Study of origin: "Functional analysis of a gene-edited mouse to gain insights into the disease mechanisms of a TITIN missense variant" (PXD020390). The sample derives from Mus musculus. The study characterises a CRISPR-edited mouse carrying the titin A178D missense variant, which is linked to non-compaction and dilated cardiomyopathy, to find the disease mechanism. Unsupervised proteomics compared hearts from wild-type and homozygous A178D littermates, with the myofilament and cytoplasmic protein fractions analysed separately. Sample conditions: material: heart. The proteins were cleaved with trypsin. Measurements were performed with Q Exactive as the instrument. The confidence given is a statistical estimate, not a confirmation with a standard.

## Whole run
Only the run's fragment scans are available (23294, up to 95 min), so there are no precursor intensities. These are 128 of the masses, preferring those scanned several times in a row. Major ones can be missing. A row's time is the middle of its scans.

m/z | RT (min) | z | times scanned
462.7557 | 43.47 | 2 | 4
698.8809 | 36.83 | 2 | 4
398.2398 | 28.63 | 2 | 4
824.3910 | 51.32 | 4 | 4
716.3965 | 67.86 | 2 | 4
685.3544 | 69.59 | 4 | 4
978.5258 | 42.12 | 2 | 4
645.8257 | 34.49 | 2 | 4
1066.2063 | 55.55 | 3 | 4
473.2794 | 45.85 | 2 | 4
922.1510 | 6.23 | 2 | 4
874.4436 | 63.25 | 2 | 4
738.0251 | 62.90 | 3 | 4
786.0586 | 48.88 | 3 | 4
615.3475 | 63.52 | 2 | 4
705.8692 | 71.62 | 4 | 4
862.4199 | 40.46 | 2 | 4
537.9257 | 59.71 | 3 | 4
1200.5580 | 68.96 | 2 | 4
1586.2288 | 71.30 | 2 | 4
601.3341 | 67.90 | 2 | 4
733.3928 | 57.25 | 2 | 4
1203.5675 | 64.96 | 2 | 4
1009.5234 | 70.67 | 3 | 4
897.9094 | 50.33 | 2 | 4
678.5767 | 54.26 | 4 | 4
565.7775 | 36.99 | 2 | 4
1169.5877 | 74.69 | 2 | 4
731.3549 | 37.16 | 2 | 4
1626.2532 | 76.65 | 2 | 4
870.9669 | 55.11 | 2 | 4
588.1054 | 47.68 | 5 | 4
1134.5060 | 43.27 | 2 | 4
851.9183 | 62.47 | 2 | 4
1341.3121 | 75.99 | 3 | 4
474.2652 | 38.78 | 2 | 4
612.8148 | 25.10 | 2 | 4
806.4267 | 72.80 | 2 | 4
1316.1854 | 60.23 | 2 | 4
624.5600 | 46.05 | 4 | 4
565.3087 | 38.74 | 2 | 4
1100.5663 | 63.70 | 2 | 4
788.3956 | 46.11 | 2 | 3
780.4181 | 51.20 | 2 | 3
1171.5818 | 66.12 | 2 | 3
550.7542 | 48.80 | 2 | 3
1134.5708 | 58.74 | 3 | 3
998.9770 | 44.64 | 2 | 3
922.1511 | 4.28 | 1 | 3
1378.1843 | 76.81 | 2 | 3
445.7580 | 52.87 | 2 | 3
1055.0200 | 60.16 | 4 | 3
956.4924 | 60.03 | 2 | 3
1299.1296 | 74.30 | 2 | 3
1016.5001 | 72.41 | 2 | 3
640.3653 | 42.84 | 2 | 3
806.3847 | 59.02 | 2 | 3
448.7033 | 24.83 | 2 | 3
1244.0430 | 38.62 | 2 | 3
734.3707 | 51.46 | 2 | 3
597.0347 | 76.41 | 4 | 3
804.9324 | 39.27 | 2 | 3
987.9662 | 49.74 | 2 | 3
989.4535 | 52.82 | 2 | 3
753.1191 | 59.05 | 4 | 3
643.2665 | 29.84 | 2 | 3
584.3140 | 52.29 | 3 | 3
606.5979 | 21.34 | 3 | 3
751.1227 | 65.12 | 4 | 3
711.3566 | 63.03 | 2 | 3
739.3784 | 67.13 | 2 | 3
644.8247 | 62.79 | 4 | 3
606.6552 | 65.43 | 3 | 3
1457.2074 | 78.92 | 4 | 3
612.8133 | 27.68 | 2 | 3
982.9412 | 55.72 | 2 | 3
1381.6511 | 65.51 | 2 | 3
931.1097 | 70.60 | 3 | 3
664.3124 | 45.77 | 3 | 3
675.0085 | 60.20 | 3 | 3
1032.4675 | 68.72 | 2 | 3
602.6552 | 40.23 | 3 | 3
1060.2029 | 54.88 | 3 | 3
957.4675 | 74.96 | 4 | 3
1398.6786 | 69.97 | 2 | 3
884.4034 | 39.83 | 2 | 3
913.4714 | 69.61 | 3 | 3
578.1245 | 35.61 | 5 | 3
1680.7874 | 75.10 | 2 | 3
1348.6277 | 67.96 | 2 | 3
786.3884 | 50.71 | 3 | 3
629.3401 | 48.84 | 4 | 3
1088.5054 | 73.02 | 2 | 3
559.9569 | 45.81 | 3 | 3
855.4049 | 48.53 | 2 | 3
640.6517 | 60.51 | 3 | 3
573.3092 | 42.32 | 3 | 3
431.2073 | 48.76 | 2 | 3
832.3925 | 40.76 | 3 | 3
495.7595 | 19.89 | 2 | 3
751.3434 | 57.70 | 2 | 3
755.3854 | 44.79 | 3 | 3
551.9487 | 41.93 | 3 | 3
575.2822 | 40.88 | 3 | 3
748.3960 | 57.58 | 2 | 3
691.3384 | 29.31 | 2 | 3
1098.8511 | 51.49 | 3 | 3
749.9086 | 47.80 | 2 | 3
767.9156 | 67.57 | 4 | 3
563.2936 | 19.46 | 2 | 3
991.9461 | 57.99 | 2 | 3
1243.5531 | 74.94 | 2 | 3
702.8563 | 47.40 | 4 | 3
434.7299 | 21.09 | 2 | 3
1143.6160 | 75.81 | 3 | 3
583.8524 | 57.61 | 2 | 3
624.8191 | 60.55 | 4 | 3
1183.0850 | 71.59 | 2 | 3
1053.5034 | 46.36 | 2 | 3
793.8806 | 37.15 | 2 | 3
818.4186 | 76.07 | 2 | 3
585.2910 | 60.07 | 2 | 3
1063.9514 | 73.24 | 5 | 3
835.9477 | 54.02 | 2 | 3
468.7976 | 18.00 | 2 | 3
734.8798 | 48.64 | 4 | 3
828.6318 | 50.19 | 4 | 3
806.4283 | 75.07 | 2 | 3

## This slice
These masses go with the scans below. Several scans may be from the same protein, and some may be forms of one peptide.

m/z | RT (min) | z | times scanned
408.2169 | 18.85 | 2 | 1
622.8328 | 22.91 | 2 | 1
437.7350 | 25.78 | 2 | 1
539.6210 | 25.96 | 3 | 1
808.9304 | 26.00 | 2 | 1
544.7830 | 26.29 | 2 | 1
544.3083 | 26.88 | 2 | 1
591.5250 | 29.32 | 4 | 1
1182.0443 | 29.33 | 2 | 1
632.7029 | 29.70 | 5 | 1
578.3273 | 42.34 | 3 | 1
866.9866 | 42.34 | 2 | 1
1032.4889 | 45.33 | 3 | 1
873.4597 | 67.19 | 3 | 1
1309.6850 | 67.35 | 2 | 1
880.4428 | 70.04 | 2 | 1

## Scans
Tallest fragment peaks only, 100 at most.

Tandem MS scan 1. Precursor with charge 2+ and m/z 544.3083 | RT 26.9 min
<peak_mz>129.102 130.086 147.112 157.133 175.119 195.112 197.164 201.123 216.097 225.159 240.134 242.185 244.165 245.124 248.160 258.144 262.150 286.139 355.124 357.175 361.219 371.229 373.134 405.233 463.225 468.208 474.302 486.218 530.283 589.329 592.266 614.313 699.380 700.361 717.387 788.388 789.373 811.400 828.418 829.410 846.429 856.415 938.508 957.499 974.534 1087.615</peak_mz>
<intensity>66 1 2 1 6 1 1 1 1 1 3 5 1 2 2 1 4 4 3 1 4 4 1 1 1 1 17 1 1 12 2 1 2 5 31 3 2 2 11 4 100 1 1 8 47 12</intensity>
Best match: IKEQDLVSR - high, 99%
Peak assignments:
y1	175.12
b2-NH3	225.16
int KE-H2O	240.13
b2	242.19
y2-NH3	245.12
int KE	258.14
y2	262.15
int EQD-H2O	355.12
int QDL	357.18
y3	361.22
b3	371.23
int EQD	373.13
y4	474.30
int EQDL	486.22
y5	589.33
b5	614.31
y6-H2O	699.38
y6-NH3	700.36
y6	717.39
y7-H2O	828.42
y7-NH3	829.41
y7	846.43
y8-NH3	957.50
p	1087.62

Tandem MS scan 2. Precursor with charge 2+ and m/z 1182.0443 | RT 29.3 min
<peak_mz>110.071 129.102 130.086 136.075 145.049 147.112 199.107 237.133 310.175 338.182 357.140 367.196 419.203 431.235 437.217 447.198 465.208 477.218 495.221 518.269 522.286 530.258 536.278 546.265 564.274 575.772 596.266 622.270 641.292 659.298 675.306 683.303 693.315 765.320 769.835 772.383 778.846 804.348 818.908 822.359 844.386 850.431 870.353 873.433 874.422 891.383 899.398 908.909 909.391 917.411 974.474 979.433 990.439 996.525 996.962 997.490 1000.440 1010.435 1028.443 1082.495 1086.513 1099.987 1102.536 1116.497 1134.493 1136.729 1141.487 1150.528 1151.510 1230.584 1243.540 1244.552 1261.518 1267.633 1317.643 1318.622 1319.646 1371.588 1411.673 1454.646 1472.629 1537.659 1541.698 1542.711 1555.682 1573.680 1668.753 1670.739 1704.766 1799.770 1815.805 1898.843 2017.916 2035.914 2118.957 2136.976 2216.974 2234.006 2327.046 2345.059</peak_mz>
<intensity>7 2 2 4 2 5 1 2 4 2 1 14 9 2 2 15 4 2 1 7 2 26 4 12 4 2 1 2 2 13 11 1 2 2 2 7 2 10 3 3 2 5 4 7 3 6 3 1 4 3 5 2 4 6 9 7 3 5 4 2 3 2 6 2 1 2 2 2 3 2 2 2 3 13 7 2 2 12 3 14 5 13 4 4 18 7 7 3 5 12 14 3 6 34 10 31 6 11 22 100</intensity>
Best match: EPTHVEESHSQQTTLEYGYK - high, 99%
Peak assignments:
imm H	110.07
y1-H2O	129.10
y1-NH3	130.09
imm Y	136.08
y1	147.11
a2	199.11
int HV	237.13
y2	310.18
int THV	338.18
y3	367.20
b4-H2O	447.20
b4	465.21
int HVEE	495.22
y4	530.26
a5	536.28
b5-H2O	546.27
b5	564.27
b11-H2O^2	622.27
y5-H2O	641.29
y5	659.30
b6-H2O	675.31
b6	693.32
y6	772.38
b7-H2O	804.35
b7	822.36
b15-NH3^2	844.39
y7	873.43
b8-H2O	891.38
b16-NH3^2	908.91
b8	909.39
b16^2	917.41
y8	974.47
b17-NH3^2	990.44
b9-H2O	1028.44
b19-H2O^2	1099.99
y9	1102.54
y10	1230.58
b11-H2O	1243.54
b11-H2O iso1	1244.55
b11	1261.52
y11	1317.64
b12-H2O	1371.59
b13-H2O	1472.63
y13	1541.70
y13 iso1	1542.71
b14-H2O	1573.68
y14	1670.74
b15	1704.77
y15	1799.77
b16-H2O	1815.81
y16	1898.84
y17-H2O	2017.92
y17	2035.91
y18-H2O	2118.96
y18	2136.98
b19	2216.97
y19	2234.01

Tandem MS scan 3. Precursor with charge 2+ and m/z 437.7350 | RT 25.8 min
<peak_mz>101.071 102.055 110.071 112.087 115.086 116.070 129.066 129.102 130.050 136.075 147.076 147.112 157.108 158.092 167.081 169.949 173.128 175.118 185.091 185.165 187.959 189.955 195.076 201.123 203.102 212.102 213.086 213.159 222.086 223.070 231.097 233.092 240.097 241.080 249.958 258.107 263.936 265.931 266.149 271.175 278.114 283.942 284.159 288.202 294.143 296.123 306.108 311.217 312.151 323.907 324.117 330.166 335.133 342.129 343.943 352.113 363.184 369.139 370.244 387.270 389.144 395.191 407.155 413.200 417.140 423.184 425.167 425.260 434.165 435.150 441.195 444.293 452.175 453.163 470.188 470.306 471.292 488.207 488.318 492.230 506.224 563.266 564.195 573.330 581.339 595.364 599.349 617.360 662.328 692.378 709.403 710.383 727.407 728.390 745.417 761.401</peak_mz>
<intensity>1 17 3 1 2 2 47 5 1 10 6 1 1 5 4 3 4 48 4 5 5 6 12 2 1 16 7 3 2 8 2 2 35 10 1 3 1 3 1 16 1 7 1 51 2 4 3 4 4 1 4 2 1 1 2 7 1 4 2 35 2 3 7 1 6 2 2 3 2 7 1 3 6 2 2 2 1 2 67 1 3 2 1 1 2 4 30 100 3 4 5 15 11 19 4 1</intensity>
Best match: EQETVLR - high, 99%
Peak assignments:
imm Q	101.07
a1	102.06
imm R-NH3	112.09
y1-H2O	157.11
y1-NH3	158.09
int TV-CO	173.13
y1	175.12
int VL-CO	185.17
int TV	201.12
int ET-CO	203.10
int ET-H2O	213.09
int VL	213.16
int ET	231.10
b2-H2O	240.10
b2-NH3	241.08
b2	258.11
y2-NH3	271.18
y2	288.20
int ETV	330.17
b3-H2O	369.14
y3-NH3	370.24
y3	387.27
b4-H2O	470.19
y4-H2O	470.31
y4-NH3	471.29
y4	488.32
y5-H2O	599.35
y5	617.36
y6-H2O	727.41
y6-NH3	728.39
y6	745.42

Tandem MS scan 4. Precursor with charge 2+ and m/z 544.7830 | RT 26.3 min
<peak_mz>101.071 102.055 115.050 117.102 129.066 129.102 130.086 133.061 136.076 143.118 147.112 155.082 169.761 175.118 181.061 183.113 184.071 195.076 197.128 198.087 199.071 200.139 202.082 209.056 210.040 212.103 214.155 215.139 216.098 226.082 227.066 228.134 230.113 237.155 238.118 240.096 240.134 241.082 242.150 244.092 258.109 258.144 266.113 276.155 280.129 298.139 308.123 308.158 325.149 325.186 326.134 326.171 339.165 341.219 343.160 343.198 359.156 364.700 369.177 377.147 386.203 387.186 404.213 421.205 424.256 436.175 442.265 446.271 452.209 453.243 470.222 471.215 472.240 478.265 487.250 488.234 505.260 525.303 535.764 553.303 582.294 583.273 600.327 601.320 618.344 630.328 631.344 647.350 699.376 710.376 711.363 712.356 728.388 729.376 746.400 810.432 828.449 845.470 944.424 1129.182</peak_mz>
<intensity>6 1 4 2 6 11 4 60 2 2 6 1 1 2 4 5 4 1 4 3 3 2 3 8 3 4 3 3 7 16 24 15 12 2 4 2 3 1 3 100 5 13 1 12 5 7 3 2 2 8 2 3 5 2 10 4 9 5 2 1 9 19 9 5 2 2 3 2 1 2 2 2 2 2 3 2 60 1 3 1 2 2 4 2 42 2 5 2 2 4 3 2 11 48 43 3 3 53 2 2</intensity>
Best match: DQVQITQEK - high, 99%
Peak assignments:
imm Q	101.07
imm E	102.06
y1-H2O	129.10
y1-NH3	130.09
y1	147.11
int IT-H2O	197.13
int QV-CO	200.14
int TQ-H2O	212.10
int QI-CO	214.16
int IT	215.14
a2	216.10
b2-H2O	226.08
b2-NH3	227.07
int QV	228.13
int TQ	230.11
int QE-H2O	240.10
int QI	242.15
b2	244.09
int QE	258.11
y2-H2O	258.14
y2	276.16
b3-H2O	325.15
int QIT-H2O	325.19
b3-NH3	326.13
int VQI	341.22
b3	343.16
int QIT	343.20
int TQE	359.16
y6-H2O^2	364.70
y3-H2O	386.20
y3-NH3	387.19
y3	404.21
int VQIT	442.27
b4	471.22
int ITQE	472.24
y8-H2O^2	478.27
y4-H2O	487.25
y4-NH3	488.23
y4	505.26
y5-NH3	601.32
y5	618.34
y6-H2O	728.39
y6-NH3	729.38
y6	746.40
y7-NH3	828.45
y7	845.47

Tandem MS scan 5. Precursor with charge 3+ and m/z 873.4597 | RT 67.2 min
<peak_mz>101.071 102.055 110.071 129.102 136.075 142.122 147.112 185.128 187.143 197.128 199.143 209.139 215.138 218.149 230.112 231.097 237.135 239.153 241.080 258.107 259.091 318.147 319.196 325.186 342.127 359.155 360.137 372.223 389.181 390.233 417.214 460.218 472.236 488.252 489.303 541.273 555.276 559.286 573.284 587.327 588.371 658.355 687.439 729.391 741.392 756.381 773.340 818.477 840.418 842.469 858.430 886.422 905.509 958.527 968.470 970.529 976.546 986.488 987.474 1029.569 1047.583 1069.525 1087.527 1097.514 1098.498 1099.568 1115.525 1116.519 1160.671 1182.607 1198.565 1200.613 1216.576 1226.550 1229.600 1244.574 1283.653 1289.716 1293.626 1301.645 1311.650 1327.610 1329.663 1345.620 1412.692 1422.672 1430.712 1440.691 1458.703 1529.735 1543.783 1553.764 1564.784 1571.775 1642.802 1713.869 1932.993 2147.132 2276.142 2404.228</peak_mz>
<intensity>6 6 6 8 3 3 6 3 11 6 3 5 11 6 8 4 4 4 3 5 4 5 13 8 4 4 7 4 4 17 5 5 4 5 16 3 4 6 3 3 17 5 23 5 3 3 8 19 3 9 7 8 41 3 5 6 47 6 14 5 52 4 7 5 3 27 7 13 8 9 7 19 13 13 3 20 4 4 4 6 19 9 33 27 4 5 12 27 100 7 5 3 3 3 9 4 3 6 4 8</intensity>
Best match: ITQETIRQETEEIAASMVVVATAK - high, 99%
Peak assignments:
imm Q	101.07
imm E	102.06
y1-H2O	129.10
y1	147.11
int IA	185.13
a2	187.14
b2-H2O	197.13
int VV	199.14
b2	215.14
y2	218.15
int TQ	230.11
int ET	231.10
int EE-H2O	241.08
int QE	258.11
int EE	259.09
int SMV	318.15
y3	319.20
b3-H2O	325.19
int ETE-H2O	342.13
int TQE	359.16
int ETE	360.14
y4-H2O	372.22
int ASMV	389.18
y4	390.23
int SMVV	417.21
b4	472.24
y5	489.30
b5-H2O	555.28
b5	573.28
y6	588.37
y7	687.44
y8	818.48
b7	842.47
y9	905.51
y10-H2O	958.53
b8	970.53
y10	976.55
y11-H2O	1029.57
y11	1047.58
b9	1099.57
y12	1160.67
b10-H2O	1182.61
b10	1200.61
y13	1289.72
b11-H2O	1311.65
b11	1329.66
a12	1430.71
b12-H2O	1440.69
b12	1458.70
a13	1543.78
b13-H2O	1553.76
b13	1571.78
b15	1713.87
y18	1932.99
y20	2147.13
y22	2404.23

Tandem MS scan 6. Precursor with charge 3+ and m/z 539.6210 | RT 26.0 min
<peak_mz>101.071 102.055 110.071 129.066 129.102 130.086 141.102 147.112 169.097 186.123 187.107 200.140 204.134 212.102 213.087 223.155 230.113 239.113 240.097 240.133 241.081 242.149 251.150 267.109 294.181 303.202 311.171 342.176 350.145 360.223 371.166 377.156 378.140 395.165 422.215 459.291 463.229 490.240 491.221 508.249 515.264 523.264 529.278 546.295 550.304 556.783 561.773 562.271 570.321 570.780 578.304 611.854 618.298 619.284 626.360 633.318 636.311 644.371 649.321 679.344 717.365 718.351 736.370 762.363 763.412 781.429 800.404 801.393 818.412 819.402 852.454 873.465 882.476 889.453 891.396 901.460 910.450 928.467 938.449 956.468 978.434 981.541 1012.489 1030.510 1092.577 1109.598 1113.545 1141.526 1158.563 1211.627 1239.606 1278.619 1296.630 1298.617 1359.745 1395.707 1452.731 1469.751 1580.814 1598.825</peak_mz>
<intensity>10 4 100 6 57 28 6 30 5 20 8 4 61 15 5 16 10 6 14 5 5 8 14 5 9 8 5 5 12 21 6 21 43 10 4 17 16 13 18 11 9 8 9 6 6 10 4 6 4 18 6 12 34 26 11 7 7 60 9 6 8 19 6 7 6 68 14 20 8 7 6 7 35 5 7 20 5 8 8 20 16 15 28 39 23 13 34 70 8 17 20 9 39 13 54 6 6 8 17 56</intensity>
Best match: QEHIQVTHGQVGVGK - high, 99%
Peak assignments:
a1	101.07
imm E	102.06
imm H	110.07
y1-H2O	129.10
y1-NH3	130.09
y1	147.11
y2-H2O	186.12
y2-NH3	187.11
y2	204.13
int HI-CO	223.16
a2	230.11
int TH	239.11
b2-H2O	240.10
b2-NH3	241.08
int IQ	242.15
int HI	251.15
int EH	267.11
y6^2	294.18
y3	303.20
int GQVG	342.18
y4	360.22
b3-H2O	377.16
b3-NH3	378.14
b3	395.17
int HGQV	422.22
y5	459.29
b4-H2O	490.24
b4-NH3	491.22
b4	508.25
y11-H2O^2	546.30
y6-NH3	570.32
b10-H2O^2	570.78
b5-H2O	618.30
b5-NH3	619.28
b5	636.31
y7	644.37
b12-NH3^2	649.32
b6-H2O	717.37
b6-NH3	718.35
y8	781.43
b7-H2O	818.41
b7-NH3	819.40
y9	882.48
y10	981.54
b9-H2O	1012.49
b9	1030.51
y11-NH3	1092.58
y11	1109.60
b10-NH3	1141.53
b10	1158.56
b12-H2O	1296.63
y13	1359.75
b13-H2O	1395.71
b14-H2O	1452.73

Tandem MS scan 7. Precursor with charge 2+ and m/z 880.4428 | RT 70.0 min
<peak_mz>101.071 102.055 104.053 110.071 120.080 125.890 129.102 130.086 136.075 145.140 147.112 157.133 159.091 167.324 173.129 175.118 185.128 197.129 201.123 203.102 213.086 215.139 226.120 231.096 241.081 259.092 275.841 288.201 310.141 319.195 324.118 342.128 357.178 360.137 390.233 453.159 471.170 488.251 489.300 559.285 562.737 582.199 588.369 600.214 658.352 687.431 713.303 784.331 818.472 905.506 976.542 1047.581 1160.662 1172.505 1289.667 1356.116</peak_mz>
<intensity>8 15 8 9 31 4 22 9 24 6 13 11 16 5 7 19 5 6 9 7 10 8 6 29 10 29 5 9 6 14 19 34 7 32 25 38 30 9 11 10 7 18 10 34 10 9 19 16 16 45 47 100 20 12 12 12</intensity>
Relative to scan 5, this peptide measures about 858.49 Da lighter. Shared peaks include that scan's y5, y6, y7, y8, y9, y10, y11 and y12. Shifted by that mass: that scan's b9 to 241.08 (b2 here), b10 to 342.13 (b3 here), b11 to 471.17 (b4 here), b12 to 600.21 (b5 here), b13 to 713.30 (b6 here).
Best match: [Gln->pyro-Glu]-QETEEIAASMVVVATAK - high, 99%
Peak assignments:
imm Q	101.07
imm E	102.06
imm M	104.05
y1-H2O	129.10
y1-NH3	130.09
y1	147.11
int IA-CO	157.13
int IA	185.13
y2-NH3	201.12
int ET-CO	203.10
a2	213.09
int ET	231.10
b2	241.08
int EE	259.09
y3	319.20
b3-H2O	324.12
b3	342.13
int ETE	360.14
y4	390.23
b4-H2O	453.16
b4	471.17
y5	489.30
b5-H2O	582.20
y6	588.37
b5	600.21
y7	687.43
b6	713.30
b7	784.33
y8	818.47
y9	905.51
y10	976.54
y11	1047.58
y12	1160.66
b11	1172.51

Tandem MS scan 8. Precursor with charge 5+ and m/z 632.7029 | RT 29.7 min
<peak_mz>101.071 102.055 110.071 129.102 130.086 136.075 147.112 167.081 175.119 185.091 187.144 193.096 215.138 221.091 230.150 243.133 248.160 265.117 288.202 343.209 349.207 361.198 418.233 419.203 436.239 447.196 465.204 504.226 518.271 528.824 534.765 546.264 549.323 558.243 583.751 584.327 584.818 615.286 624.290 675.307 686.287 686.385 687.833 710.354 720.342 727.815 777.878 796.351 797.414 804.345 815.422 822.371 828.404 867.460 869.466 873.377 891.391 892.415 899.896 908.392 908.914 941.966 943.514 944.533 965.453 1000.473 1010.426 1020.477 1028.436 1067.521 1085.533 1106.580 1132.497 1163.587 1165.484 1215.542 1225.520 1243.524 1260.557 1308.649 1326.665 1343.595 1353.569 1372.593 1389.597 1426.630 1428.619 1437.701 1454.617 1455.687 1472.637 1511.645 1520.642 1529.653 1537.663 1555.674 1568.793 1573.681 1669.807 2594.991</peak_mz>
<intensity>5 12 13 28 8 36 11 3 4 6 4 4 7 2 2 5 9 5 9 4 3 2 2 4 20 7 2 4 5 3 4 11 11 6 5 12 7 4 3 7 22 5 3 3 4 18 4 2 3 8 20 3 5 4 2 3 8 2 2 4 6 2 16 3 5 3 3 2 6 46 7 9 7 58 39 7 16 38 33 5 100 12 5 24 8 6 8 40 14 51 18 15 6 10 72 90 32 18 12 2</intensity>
Against scan 2, this peptide measures about 796.40 Da heavier. Recurring here: scan 2's b4 and y1. Shifted by that mass: that scan's y2 to 1106.58 (y9 here), y4 to 1326.67 (y11 here), y6 to 1568.79 (y13 here).
Best match: EPTHVEESHSQQTTLEYGYKEHISTTK - high, 99%
Peak assignments:
imm Q	101.07
a1	102.06
imm H	110.07
y1-H2O	129.10
y1-NH3	130.09
imm Y	136.08
y1	147.11
int TL-CO	187.14
int YG-CO	193.10
int TL	215.14
int YG	221.09
y2-H2O	230.15
int LE	243.13
y2	248.16
y3	349.21
y4	436.24
b4-H2O	447.20
b4	465.20
b5-H2O	546.26
y5	549.32
b10-H2O^2	558.24
b6-H2O	675.31
y6	686.39
b14^2	796.35
y7-H2O	797.41
b7-H2O	804.35
y7	815.42
y8	943.51
b9-H2O	1028.44
y9	1106.58
b11-H2O	1243.52
y11-H2O	1308.65
y11	1326.67
b12	1389.60
y12-H2O	1437.70
b13-H2O	1472.64
y13	1568.79
b14-H2O	1573.68

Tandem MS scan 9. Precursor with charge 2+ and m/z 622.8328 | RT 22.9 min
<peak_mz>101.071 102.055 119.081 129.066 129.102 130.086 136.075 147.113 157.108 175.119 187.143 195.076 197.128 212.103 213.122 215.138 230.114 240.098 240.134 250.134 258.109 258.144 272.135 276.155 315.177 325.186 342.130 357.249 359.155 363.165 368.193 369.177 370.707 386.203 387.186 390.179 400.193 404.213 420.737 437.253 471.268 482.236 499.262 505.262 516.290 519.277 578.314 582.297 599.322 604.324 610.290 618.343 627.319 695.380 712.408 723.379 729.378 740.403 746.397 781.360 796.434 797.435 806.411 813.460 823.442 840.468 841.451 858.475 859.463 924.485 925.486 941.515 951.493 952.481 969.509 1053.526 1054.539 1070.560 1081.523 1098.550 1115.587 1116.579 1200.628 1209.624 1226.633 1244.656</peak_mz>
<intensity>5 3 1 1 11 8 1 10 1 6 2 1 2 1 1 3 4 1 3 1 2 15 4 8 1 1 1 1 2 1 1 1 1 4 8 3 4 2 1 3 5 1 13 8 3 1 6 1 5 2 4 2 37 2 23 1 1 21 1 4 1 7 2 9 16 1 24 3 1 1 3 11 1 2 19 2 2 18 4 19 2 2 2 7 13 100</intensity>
Against scan 4, the neutral mass is about 156.10 Da heavier. Shared peaks include that scan's y1, y2, y3, y4, y5 and y6. Moved by the same mass: that scan's b2 to 400.19 (b3 here), b3 to 499.26 (b4 here), b4 to 627.32 (b5 here).
Best match: RDQVQITQEK - high, 99%
Peak assignments:
imm Q	101.07
imm E	102.06
y1-H2O	129.10
y1-NH3	130.09
y1	147.11
int IT-CO	187.14
int IT-H2O	197.13
int TQ-H2O	212.10
int IT	215.14
int TQ	230.11
int QE-H2O	240.10
int QE	258.11
y2-H2O	258.14
b2	272.14
y2	276.16
int TQE	359.16
b6^2	370.71
y3-H2O	386.20
y3-NH3	387.19
b3	400.19
y3	404.21
a4	471.27
b4-NH3	482.24
b4	499.26
y4	505.26
a5	599.32
b5-NH3	610.29
y5	618.34
b5	627.32
a6	712.41
b6-NH3	723.38
y6-NH3	729.38
b6	740.40
y6	746.40
a7	813.46
b7-H2O	823.44
b7	841.45
a8	941.52
b8-H2O	951.49
b8-NH3	952.48
b8	969.51
a9	1070.56
b9-NH3	1081.52
b9	1098.55
p	1244.66

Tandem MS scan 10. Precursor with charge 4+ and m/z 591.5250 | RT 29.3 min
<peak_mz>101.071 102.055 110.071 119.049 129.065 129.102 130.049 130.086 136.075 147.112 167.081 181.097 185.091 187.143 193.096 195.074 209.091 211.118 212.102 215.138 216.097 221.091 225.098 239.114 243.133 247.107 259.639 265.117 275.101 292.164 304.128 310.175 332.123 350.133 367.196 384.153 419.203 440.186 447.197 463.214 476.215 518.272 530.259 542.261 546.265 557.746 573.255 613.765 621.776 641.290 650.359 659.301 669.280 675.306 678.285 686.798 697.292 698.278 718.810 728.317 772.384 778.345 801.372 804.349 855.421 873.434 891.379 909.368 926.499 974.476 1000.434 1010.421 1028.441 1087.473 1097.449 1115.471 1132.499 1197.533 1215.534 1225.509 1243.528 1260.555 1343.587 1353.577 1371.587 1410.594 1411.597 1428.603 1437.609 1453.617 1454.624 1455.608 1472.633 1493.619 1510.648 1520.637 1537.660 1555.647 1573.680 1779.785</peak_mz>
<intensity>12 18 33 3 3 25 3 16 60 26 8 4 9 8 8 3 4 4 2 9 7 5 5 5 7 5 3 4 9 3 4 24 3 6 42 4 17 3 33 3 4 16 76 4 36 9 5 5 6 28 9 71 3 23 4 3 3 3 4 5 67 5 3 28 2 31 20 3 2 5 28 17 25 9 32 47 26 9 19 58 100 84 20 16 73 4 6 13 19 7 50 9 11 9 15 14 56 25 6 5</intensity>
Same neutral mass as scan 2, in a different charge state and at about the same time. The peaks in common include scan 2's y1, y2, y3, y4, y5, y6, y7 and y8.
Best match: EPTHVEESHSQQTTLEYGYK - fairly high, 90%
Peak assignments:
imm Q	101.07
a1	102.06
imm H	110.07
y1-H2O	129.10
y1-NH3	130.09
imm Y	136.08
y1	147.11
int TL-CO	187.14
int YG-CO	193.10
b2-H2O	209.09
int TH-CO	211.12
int TL	215.14
int SQ	216.10
int YG	221.09
int SH	225.10
int TH	239.11
int LE	243.13
y2-H2O	292.16
y2	310.18
int EYG-H2O	332.12
int EYG	350.13
y3	367.20
int YGY	384.15
int SHSQ	440.19
b4-H2O	447.20
int LEYG	463.21
y4	530.26
b5-H2O	546.27
y5-H2O	641.29
y5	659.30
b6-H2O	675.31
y6	772.38
b7-H2O	804.35
y7-H2O	855.42
y7	873.43
b8-H2O	891.38
y8	974.48
b9-H2O	1028.44
b10-H2O	1115.47
b11-H2O	1243.53
b12-H2O	1371.59
b13-H2O	1472.63
b14-H2O	1573.68

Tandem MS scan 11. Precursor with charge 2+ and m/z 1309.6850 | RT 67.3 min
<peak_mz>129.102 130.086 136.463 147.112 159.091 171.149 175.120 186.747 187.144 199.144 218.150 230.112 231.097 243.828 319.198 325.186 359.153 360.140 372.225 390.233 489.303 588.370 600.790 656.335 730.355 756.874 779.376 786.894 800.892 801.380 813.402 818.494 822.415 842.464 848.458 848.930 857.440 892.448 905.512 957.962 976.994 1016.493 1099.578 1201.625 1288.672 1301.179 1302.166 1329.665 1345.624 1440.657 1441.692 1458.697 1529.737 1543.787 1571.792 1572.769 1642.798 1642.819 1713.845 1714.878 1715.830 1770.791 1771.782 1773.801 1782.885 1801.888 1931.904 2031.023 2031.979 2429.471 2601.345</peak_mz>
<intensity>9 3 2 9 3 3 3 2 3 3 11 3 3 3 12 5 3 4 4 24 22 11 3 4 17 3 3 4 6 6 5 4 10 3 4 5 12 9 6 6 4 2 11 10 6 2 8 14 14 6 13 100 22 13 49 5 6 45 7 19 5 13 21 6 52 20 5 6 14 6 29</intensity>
Same neutral mass as scan 5, at another charge and at about the same time. Shared peaks include scan 5's y1, y2, y3, y4, y5, y6, y8 and y9.
Best match: ITQETIRQETEEIAASMVVVATAK - high, 99%
Peak assignments:
y1-H2O	129.10
y1-NH3	130.09
y1	147.11
int VV-CO	171.15
a2	187.14
int VV	199.14
y2	218.15
int TQ	230.11
int ET	231.10
y3	319.20
b3-H2O	325.19
int TQE	359.15
int ETE	360.14
y4-H2O	372.23
y4	390.23
y5	489.30
y6	588.37
b14-NH3^2	813.40
y8	818.49
b7	842.46
b15-NH3^2	848.93
b15^2	857.44
b16-NH3^2	892.45
y9	905.51
b17-NH3^2	957.96
b9	1099.58
p-NH3^2	1301.18
b11	1329.67
b12-NH3	1441.69
b12	1458.70
a13	1543.79
b13	1571.79
b14	1642.82
b15	1713.85
b16-H2O	1782.89
b17	1931.90
b18	2031.02

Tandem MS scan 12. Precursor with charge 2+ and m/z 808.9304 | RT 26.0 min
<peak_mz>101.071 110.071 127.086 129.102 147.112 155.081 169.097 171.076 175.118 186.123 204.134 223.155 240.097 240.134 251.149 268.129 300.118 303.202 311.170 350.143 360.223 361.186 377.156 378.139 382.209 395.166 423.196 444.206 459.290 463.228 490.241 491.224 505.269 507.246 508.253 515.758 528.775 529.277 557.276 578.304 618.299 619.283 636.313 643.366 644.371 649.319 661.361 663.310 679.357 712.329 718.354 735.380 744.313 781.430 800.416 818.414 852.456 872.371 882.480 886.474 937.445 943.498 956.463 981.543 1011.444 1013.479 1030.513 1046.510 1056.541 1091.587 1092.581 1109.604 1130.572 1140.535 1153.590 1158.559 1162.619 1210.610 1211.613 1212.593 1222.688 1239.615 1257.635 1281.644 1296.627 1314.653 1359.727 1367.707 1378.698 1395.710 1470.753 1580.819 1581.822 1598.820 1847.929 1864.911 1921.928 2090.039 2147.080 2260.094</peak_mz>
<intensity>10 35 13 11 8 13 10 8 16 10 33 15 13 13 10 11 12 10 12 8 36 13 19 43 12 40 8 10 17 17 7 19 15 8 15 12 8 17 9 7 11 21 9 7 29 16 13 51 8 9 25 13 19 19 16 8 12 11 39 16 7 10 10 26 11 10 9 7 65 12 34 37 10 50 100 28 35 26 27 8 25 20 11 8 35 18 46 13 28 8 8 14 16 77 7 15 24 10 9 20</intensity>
Same neutral mass as scan 6, at another charge and at about the same time. The peaks in common include that scan's y4, y5, y7, y8, y9, y10, y11 and y13.
Best match: QEHIQVTHGQVGVGK - high, 99%
Peak assignments:
a1	101.07
imm H	110.07
y1-H2O	129.10
y1	147.11
y2-H2O	186.12
y2	204.13
int HI-CO	223.16
b2-H2O	240.10
int HI	251.15
y3	303.20
y4	360.22
b3-H2O	377.16
b3-NH3	378.14
b3	395.17
y5	459.29
b4-H2O	490.24
b4-NH3	491.22
b9-NH3^2	507.25
b4	508.25
b9^2	515.76
b5-H2O	618.30
b5-NH3	619.28
b5	636.31
y7	644.37
b12-NH3^2	649.32
b6-NH3	718.35
b6	735.38
y8	781.43
p-NH3^2	800.42
b7-H2O	818.41
y9	882.48
b8-NH3	956.46
y10	981.54
b9-NH3	1013.48
b9	1030.51
y11-H2O	1091.59
y11-NH3	1092.58
y11	1109.60
a10	1130.57
b10-H2O	1140.54
b10	1158.56
y12	1222.69
b11-H2O	1239.62
b11	1257.64
b12-H2O	1296.63
b12	1314.65
y13	1359.73
b13-H2O	1395.71
b14	1470.75

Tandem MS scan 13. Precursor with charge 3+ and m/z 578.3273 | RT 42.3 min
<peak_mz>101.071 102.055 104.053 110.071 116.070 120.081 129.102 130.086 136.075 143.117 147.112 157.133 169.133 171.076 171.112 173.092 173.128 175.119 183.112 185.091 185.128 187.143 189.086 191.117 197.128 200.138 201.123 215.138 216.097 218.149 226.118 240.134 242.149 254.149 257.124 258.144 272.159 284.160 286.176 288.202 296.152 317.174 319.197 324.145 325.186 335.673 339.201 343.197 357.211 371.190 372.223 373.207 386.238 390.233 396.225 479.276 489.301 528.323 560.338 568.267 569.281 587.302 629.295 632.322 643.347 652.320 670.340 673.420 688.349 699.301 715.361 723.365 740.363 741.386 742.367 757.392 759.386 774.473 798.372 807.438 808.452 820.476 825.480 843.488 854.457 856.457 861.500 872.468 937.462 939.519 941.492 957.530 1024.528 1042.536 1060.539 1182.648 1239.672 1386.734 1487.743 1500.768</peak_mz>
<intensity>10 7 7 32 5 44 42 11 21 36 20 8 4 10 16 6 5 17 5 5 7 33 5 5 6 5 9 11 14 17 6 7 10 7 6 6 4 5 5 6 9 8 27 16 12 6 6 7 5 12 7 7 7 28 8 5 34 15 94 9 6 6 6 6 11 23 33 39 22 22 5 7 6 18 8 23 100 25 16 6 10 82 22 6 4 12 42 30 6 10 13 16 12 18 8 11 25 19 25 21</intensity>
Best match: KEVETTALSTIAVATAK - high, 99%
Peak assignments:
imm E	102.06
y1-H2O	129.10
y1-NH3	130.09
int AV-CO	143.12
y1	147.11
int AL-CO	157.13
int ST-H2O	171.08
int AV	171.11
int TA	173.09
int AL	185.13
int TI-CO	187.14
int ST	189.09
int TI-H2O	197.13
y2-H2O	200.14
y2-NH3	201.12
int TI	215.14
y2	218.15
b2-H2O	240.13
int AVA	242.15
b2	258.14
y6-NH3^2	272.16
int TAL	286.18
y3	319.20
b6-H2O^2	335.67
b3-H2O	339.20
int AVAT	343.20
b3	357.21
b7-H2O^2	371.19
y4-H2O	372.22
y4-NH3	373.21
y4	390.23
y5	489.30
y6	560.34
b5	587.30
b6-H2O	670.34
y7	673.42
b6	688.35
b7	759.39
y8	774.47
y9-H2O	843.49
b8-H2O	854.46
y9	861.50
b8	872.47
b9-H2O	941.49
b10-H2O	1042.54
b10	1060.54

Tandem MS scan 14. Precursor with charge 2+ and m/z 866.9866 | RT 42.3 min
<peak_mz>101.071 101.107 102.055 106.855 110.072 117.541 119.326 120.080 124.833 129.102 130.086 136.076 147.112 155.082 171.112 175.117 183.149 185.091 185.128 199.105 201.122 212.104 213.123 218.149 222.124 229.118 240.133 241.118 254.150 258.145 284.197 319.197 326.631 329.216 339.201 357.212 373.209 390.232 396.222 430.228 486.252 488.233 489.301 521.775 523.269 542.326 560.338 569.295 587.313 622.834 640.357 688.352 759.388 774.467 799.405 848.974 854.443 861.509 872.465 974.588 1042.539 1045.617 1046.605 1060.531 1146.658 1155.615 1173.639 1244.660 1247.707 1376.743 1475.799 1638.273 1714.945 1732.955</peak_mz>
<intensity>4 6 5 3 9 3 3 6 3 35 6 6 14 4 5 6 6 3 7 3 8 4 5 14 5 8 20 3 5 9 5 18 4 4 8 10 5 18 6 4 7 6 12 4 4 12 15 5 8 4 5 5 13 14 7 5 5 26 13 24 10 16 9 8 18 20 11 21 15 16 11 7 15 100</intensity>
Same neutral mass as scan 13, in a different charge state and at about the same time. Shared peaks include that scan's y1, y2, y3, y4, y5, y6, y8 and y9.
Best match: KEVETTALSTIAVATAK - high, 99%
Peak assignments:
a1	101.11
imm E	102.06
y1-H2O	129.10
y1-NH3	130.09
y1	147.11
int AV	171.11
int AL	185.13
y2-NH3	201.12
y2	218.15
int EV	229.12
b2-H2O	240.13
b2-NH3	241.12
b2	258.15
int IAV	284.20
y3	319.20
a3	329.22
b3-H2O	339.20
b3	357.21
y4-NH3	373.21
y4	390.23
b4	486.25
y5	489.30
b10-H2O^2	521.78
y6-H2O	542.33
y6	560.34
b5-H2O	569.30
b5	587.31
b12^2	622.83
b6	688.35
b7	759.39
y8	774.47
y9	861.51
b8	872.47
y10	974.59
b10-H2O	1042.54
y11	1045.62
y12	1146.66
b11-H2O	1155.62
b11	1173.64
b12	1244.66
y13	1247.71
y14	1376.74
p	1732.96

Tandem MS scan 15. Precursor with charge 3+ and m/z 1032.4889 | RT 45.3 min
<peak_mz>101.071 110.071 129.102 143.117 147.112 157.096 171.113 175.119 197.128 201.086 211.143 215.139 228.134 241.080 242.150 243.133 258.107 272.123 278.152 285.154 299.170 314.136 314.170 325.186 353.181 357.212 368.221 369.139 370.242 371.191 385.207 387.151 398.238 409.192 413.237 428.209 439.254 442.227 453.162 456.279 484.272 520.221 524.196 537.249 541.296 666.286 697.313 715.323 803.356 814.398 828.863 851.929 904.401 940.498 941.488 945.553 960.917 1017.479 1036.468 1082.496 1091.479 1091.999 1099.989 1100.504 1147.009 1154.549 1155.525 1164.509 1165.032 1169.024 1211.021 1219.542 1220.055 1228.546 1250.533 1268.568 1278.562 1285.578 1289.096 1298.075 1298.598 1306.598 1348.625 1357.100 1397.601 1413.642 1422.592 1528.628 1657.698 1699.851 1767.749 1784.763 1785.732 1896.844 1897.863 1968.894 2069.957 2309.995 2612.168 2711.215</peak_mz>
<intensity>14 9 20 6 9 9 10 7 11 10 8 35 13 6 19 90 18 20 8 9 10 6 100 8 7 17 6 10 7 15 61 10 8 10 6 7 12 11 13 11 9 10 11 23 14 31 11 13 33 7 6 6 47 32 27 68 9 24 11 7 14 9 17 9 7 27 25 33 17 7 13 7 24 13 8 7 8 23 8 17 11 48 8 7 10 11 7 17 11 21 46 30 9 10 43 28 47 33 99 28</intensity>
Best match: LEAAVGVQEETAIQQDQMHLTHEQMMK - high, 99%
Peak assignments:
imm Q	101.07
imm H	110.07
y1-H2O	129.10
int AV-CO	143.12
y1	147.11
int VG	157.10
int AV	171.11
int EA	201.09
a2	215.14
int VQ	228.13
int IQ	242.15
b2	243.13
int QE	258.11
int EAA	272.12
y2	278.15
int GVQ	285.15
int AAVG	299.17
b3	314.17
a4	357.21
int QEE-H2O	369.14
int EAAV	371.19
b4	385.21
int QEE	387.15
y3	409.19
a5	456.28
b5	484.27
y4-NH3	520.22
y4	537.25
b6	541.30
y5	666.29
y6	803.36
y13^2	828.86
y7	904.40
y8	1017.48
y18-NH3^2	1091.48
y18^2	1099.99
y9	1154.55
y19-H2O^2	1155.53
y19^2	1164.51
y20-H2O^2	1219.54
y20^2	1228.55
y10-NH3	1268.57
y10	1285.58
y22-NH3^2	1298.08
y22^2	1306.60
y11	1413.64
y14-NH3	1767.75
y14	1784.76
y15	1897.86
y16	1968.89
y17	2069.96
y19-H2O	2310.00
y22	2612.17
y23	2711.22

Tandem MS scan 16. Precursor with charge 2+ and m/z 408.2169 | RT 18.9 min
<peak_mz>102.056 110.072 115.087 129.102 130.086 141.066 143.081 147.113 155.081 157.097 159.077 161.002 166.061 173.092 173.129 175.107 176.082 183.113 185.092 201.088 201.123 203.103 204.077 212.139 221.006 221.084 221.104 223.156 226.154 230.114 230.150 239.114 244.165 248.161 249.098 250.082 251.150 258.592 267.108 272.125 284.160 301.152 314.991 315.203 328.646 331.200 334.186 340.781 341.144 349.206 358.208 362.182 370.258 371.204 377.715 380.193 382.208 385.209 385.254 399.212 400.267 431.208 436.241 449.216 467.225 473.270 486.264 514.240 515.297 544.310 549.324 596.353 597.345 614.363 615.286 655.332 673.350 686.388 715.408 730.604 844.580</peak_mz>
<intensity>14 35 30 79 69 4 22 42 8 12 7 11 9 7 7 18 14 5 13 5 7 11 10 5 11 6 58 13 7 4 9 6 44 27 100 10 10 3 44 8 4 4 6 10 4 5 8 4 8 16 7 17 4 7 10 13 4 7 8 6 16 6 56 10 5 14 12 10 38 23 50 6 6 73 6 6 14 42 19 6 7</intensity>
Compared with scan 8, the neutral mass is about 2344.06 Da lighter. Recurring here: scan 8's y1, y2, y3, y4, y5 and y6.
Best match: EHISTTK - high, 99%
Peak assignments:
a1	102.06
imm H	110.07
y1-H2O	129.10
y1-NH3	130.09
y1	147.11
int IS-CO	173.13
int TT-CO	175.11
int IS-H2O	183.11
int TT-H2O	185.09
int IS	201.12
int TT	203.10
int HI-CO	223.16
y2-H2O	230.15
a2	239.11
y2	248.16
b2-H2O	249.10
int HI	251.15
b2	267.11
y3-H2O	331.20
y3	349.21
b3-H2O	362.18
b3	380.19
p-H2O^2	399.21
y4	436.24
b4-H2O	449.22
b4	467.23
y5	549.32
y6	686.39

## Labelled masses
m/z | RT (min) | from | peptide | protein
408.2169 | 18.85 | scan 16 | EHISTTK | Ttn
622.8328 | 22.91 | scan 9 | RDQVQITQEK | Ttn
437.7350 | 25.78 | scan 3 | EQETVLR | Ttn
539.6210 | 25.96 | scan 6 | QEHIQVTHGQVGVGK | Ttn
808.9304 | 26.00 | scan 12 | QEHIQVTHGQVGVGK | Ttn
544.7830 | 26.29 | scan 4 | DQVQITQEK | Ttn
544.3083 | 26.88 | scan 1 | IKEQDLVSR | Ttn
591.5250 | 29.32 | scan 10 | EPTHVEESHSQQTTLEYGYK | Ttn
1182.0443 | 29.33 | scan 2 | EPTHVEESHSQQTTLEYGYK | Ttn
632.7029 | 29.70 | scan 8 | EPTHVEESHSQQTTLEYGYKEHISTTK | Ttn
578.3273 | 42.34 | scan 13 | KEVETTALSTIAVATAK | Ttn
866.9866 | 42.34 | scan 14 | KEVETTALSTIAVATAK | Ttn
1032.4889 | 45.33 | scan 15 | LEAAVGVQEETAIQQDQMHLTHEQMMK | Ttn
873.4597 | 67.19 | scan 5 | ITQETIRQETEEIAASMVVVATAK | Ttn
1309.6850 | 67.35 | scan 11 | ITQETIRQETEEIAASMVVVATAK | Ttn
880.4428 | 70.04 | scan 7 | [Gln->pyro-Glu]-QETEEIAASMVVVATAK | Ttn

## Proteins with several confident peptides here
- Scans 1, 2, 3, 4, 5, 6, 7, 8, 9, 10, 11, 12, 13, 14, 15 and 16: 12 peptides of Titin (Ttn, A2ASS6). These scans cover residues 551-574, 578-604, 621-629, 638-647, 650-666, 669-675, 684-698 and 720-746 of its 35213 residues.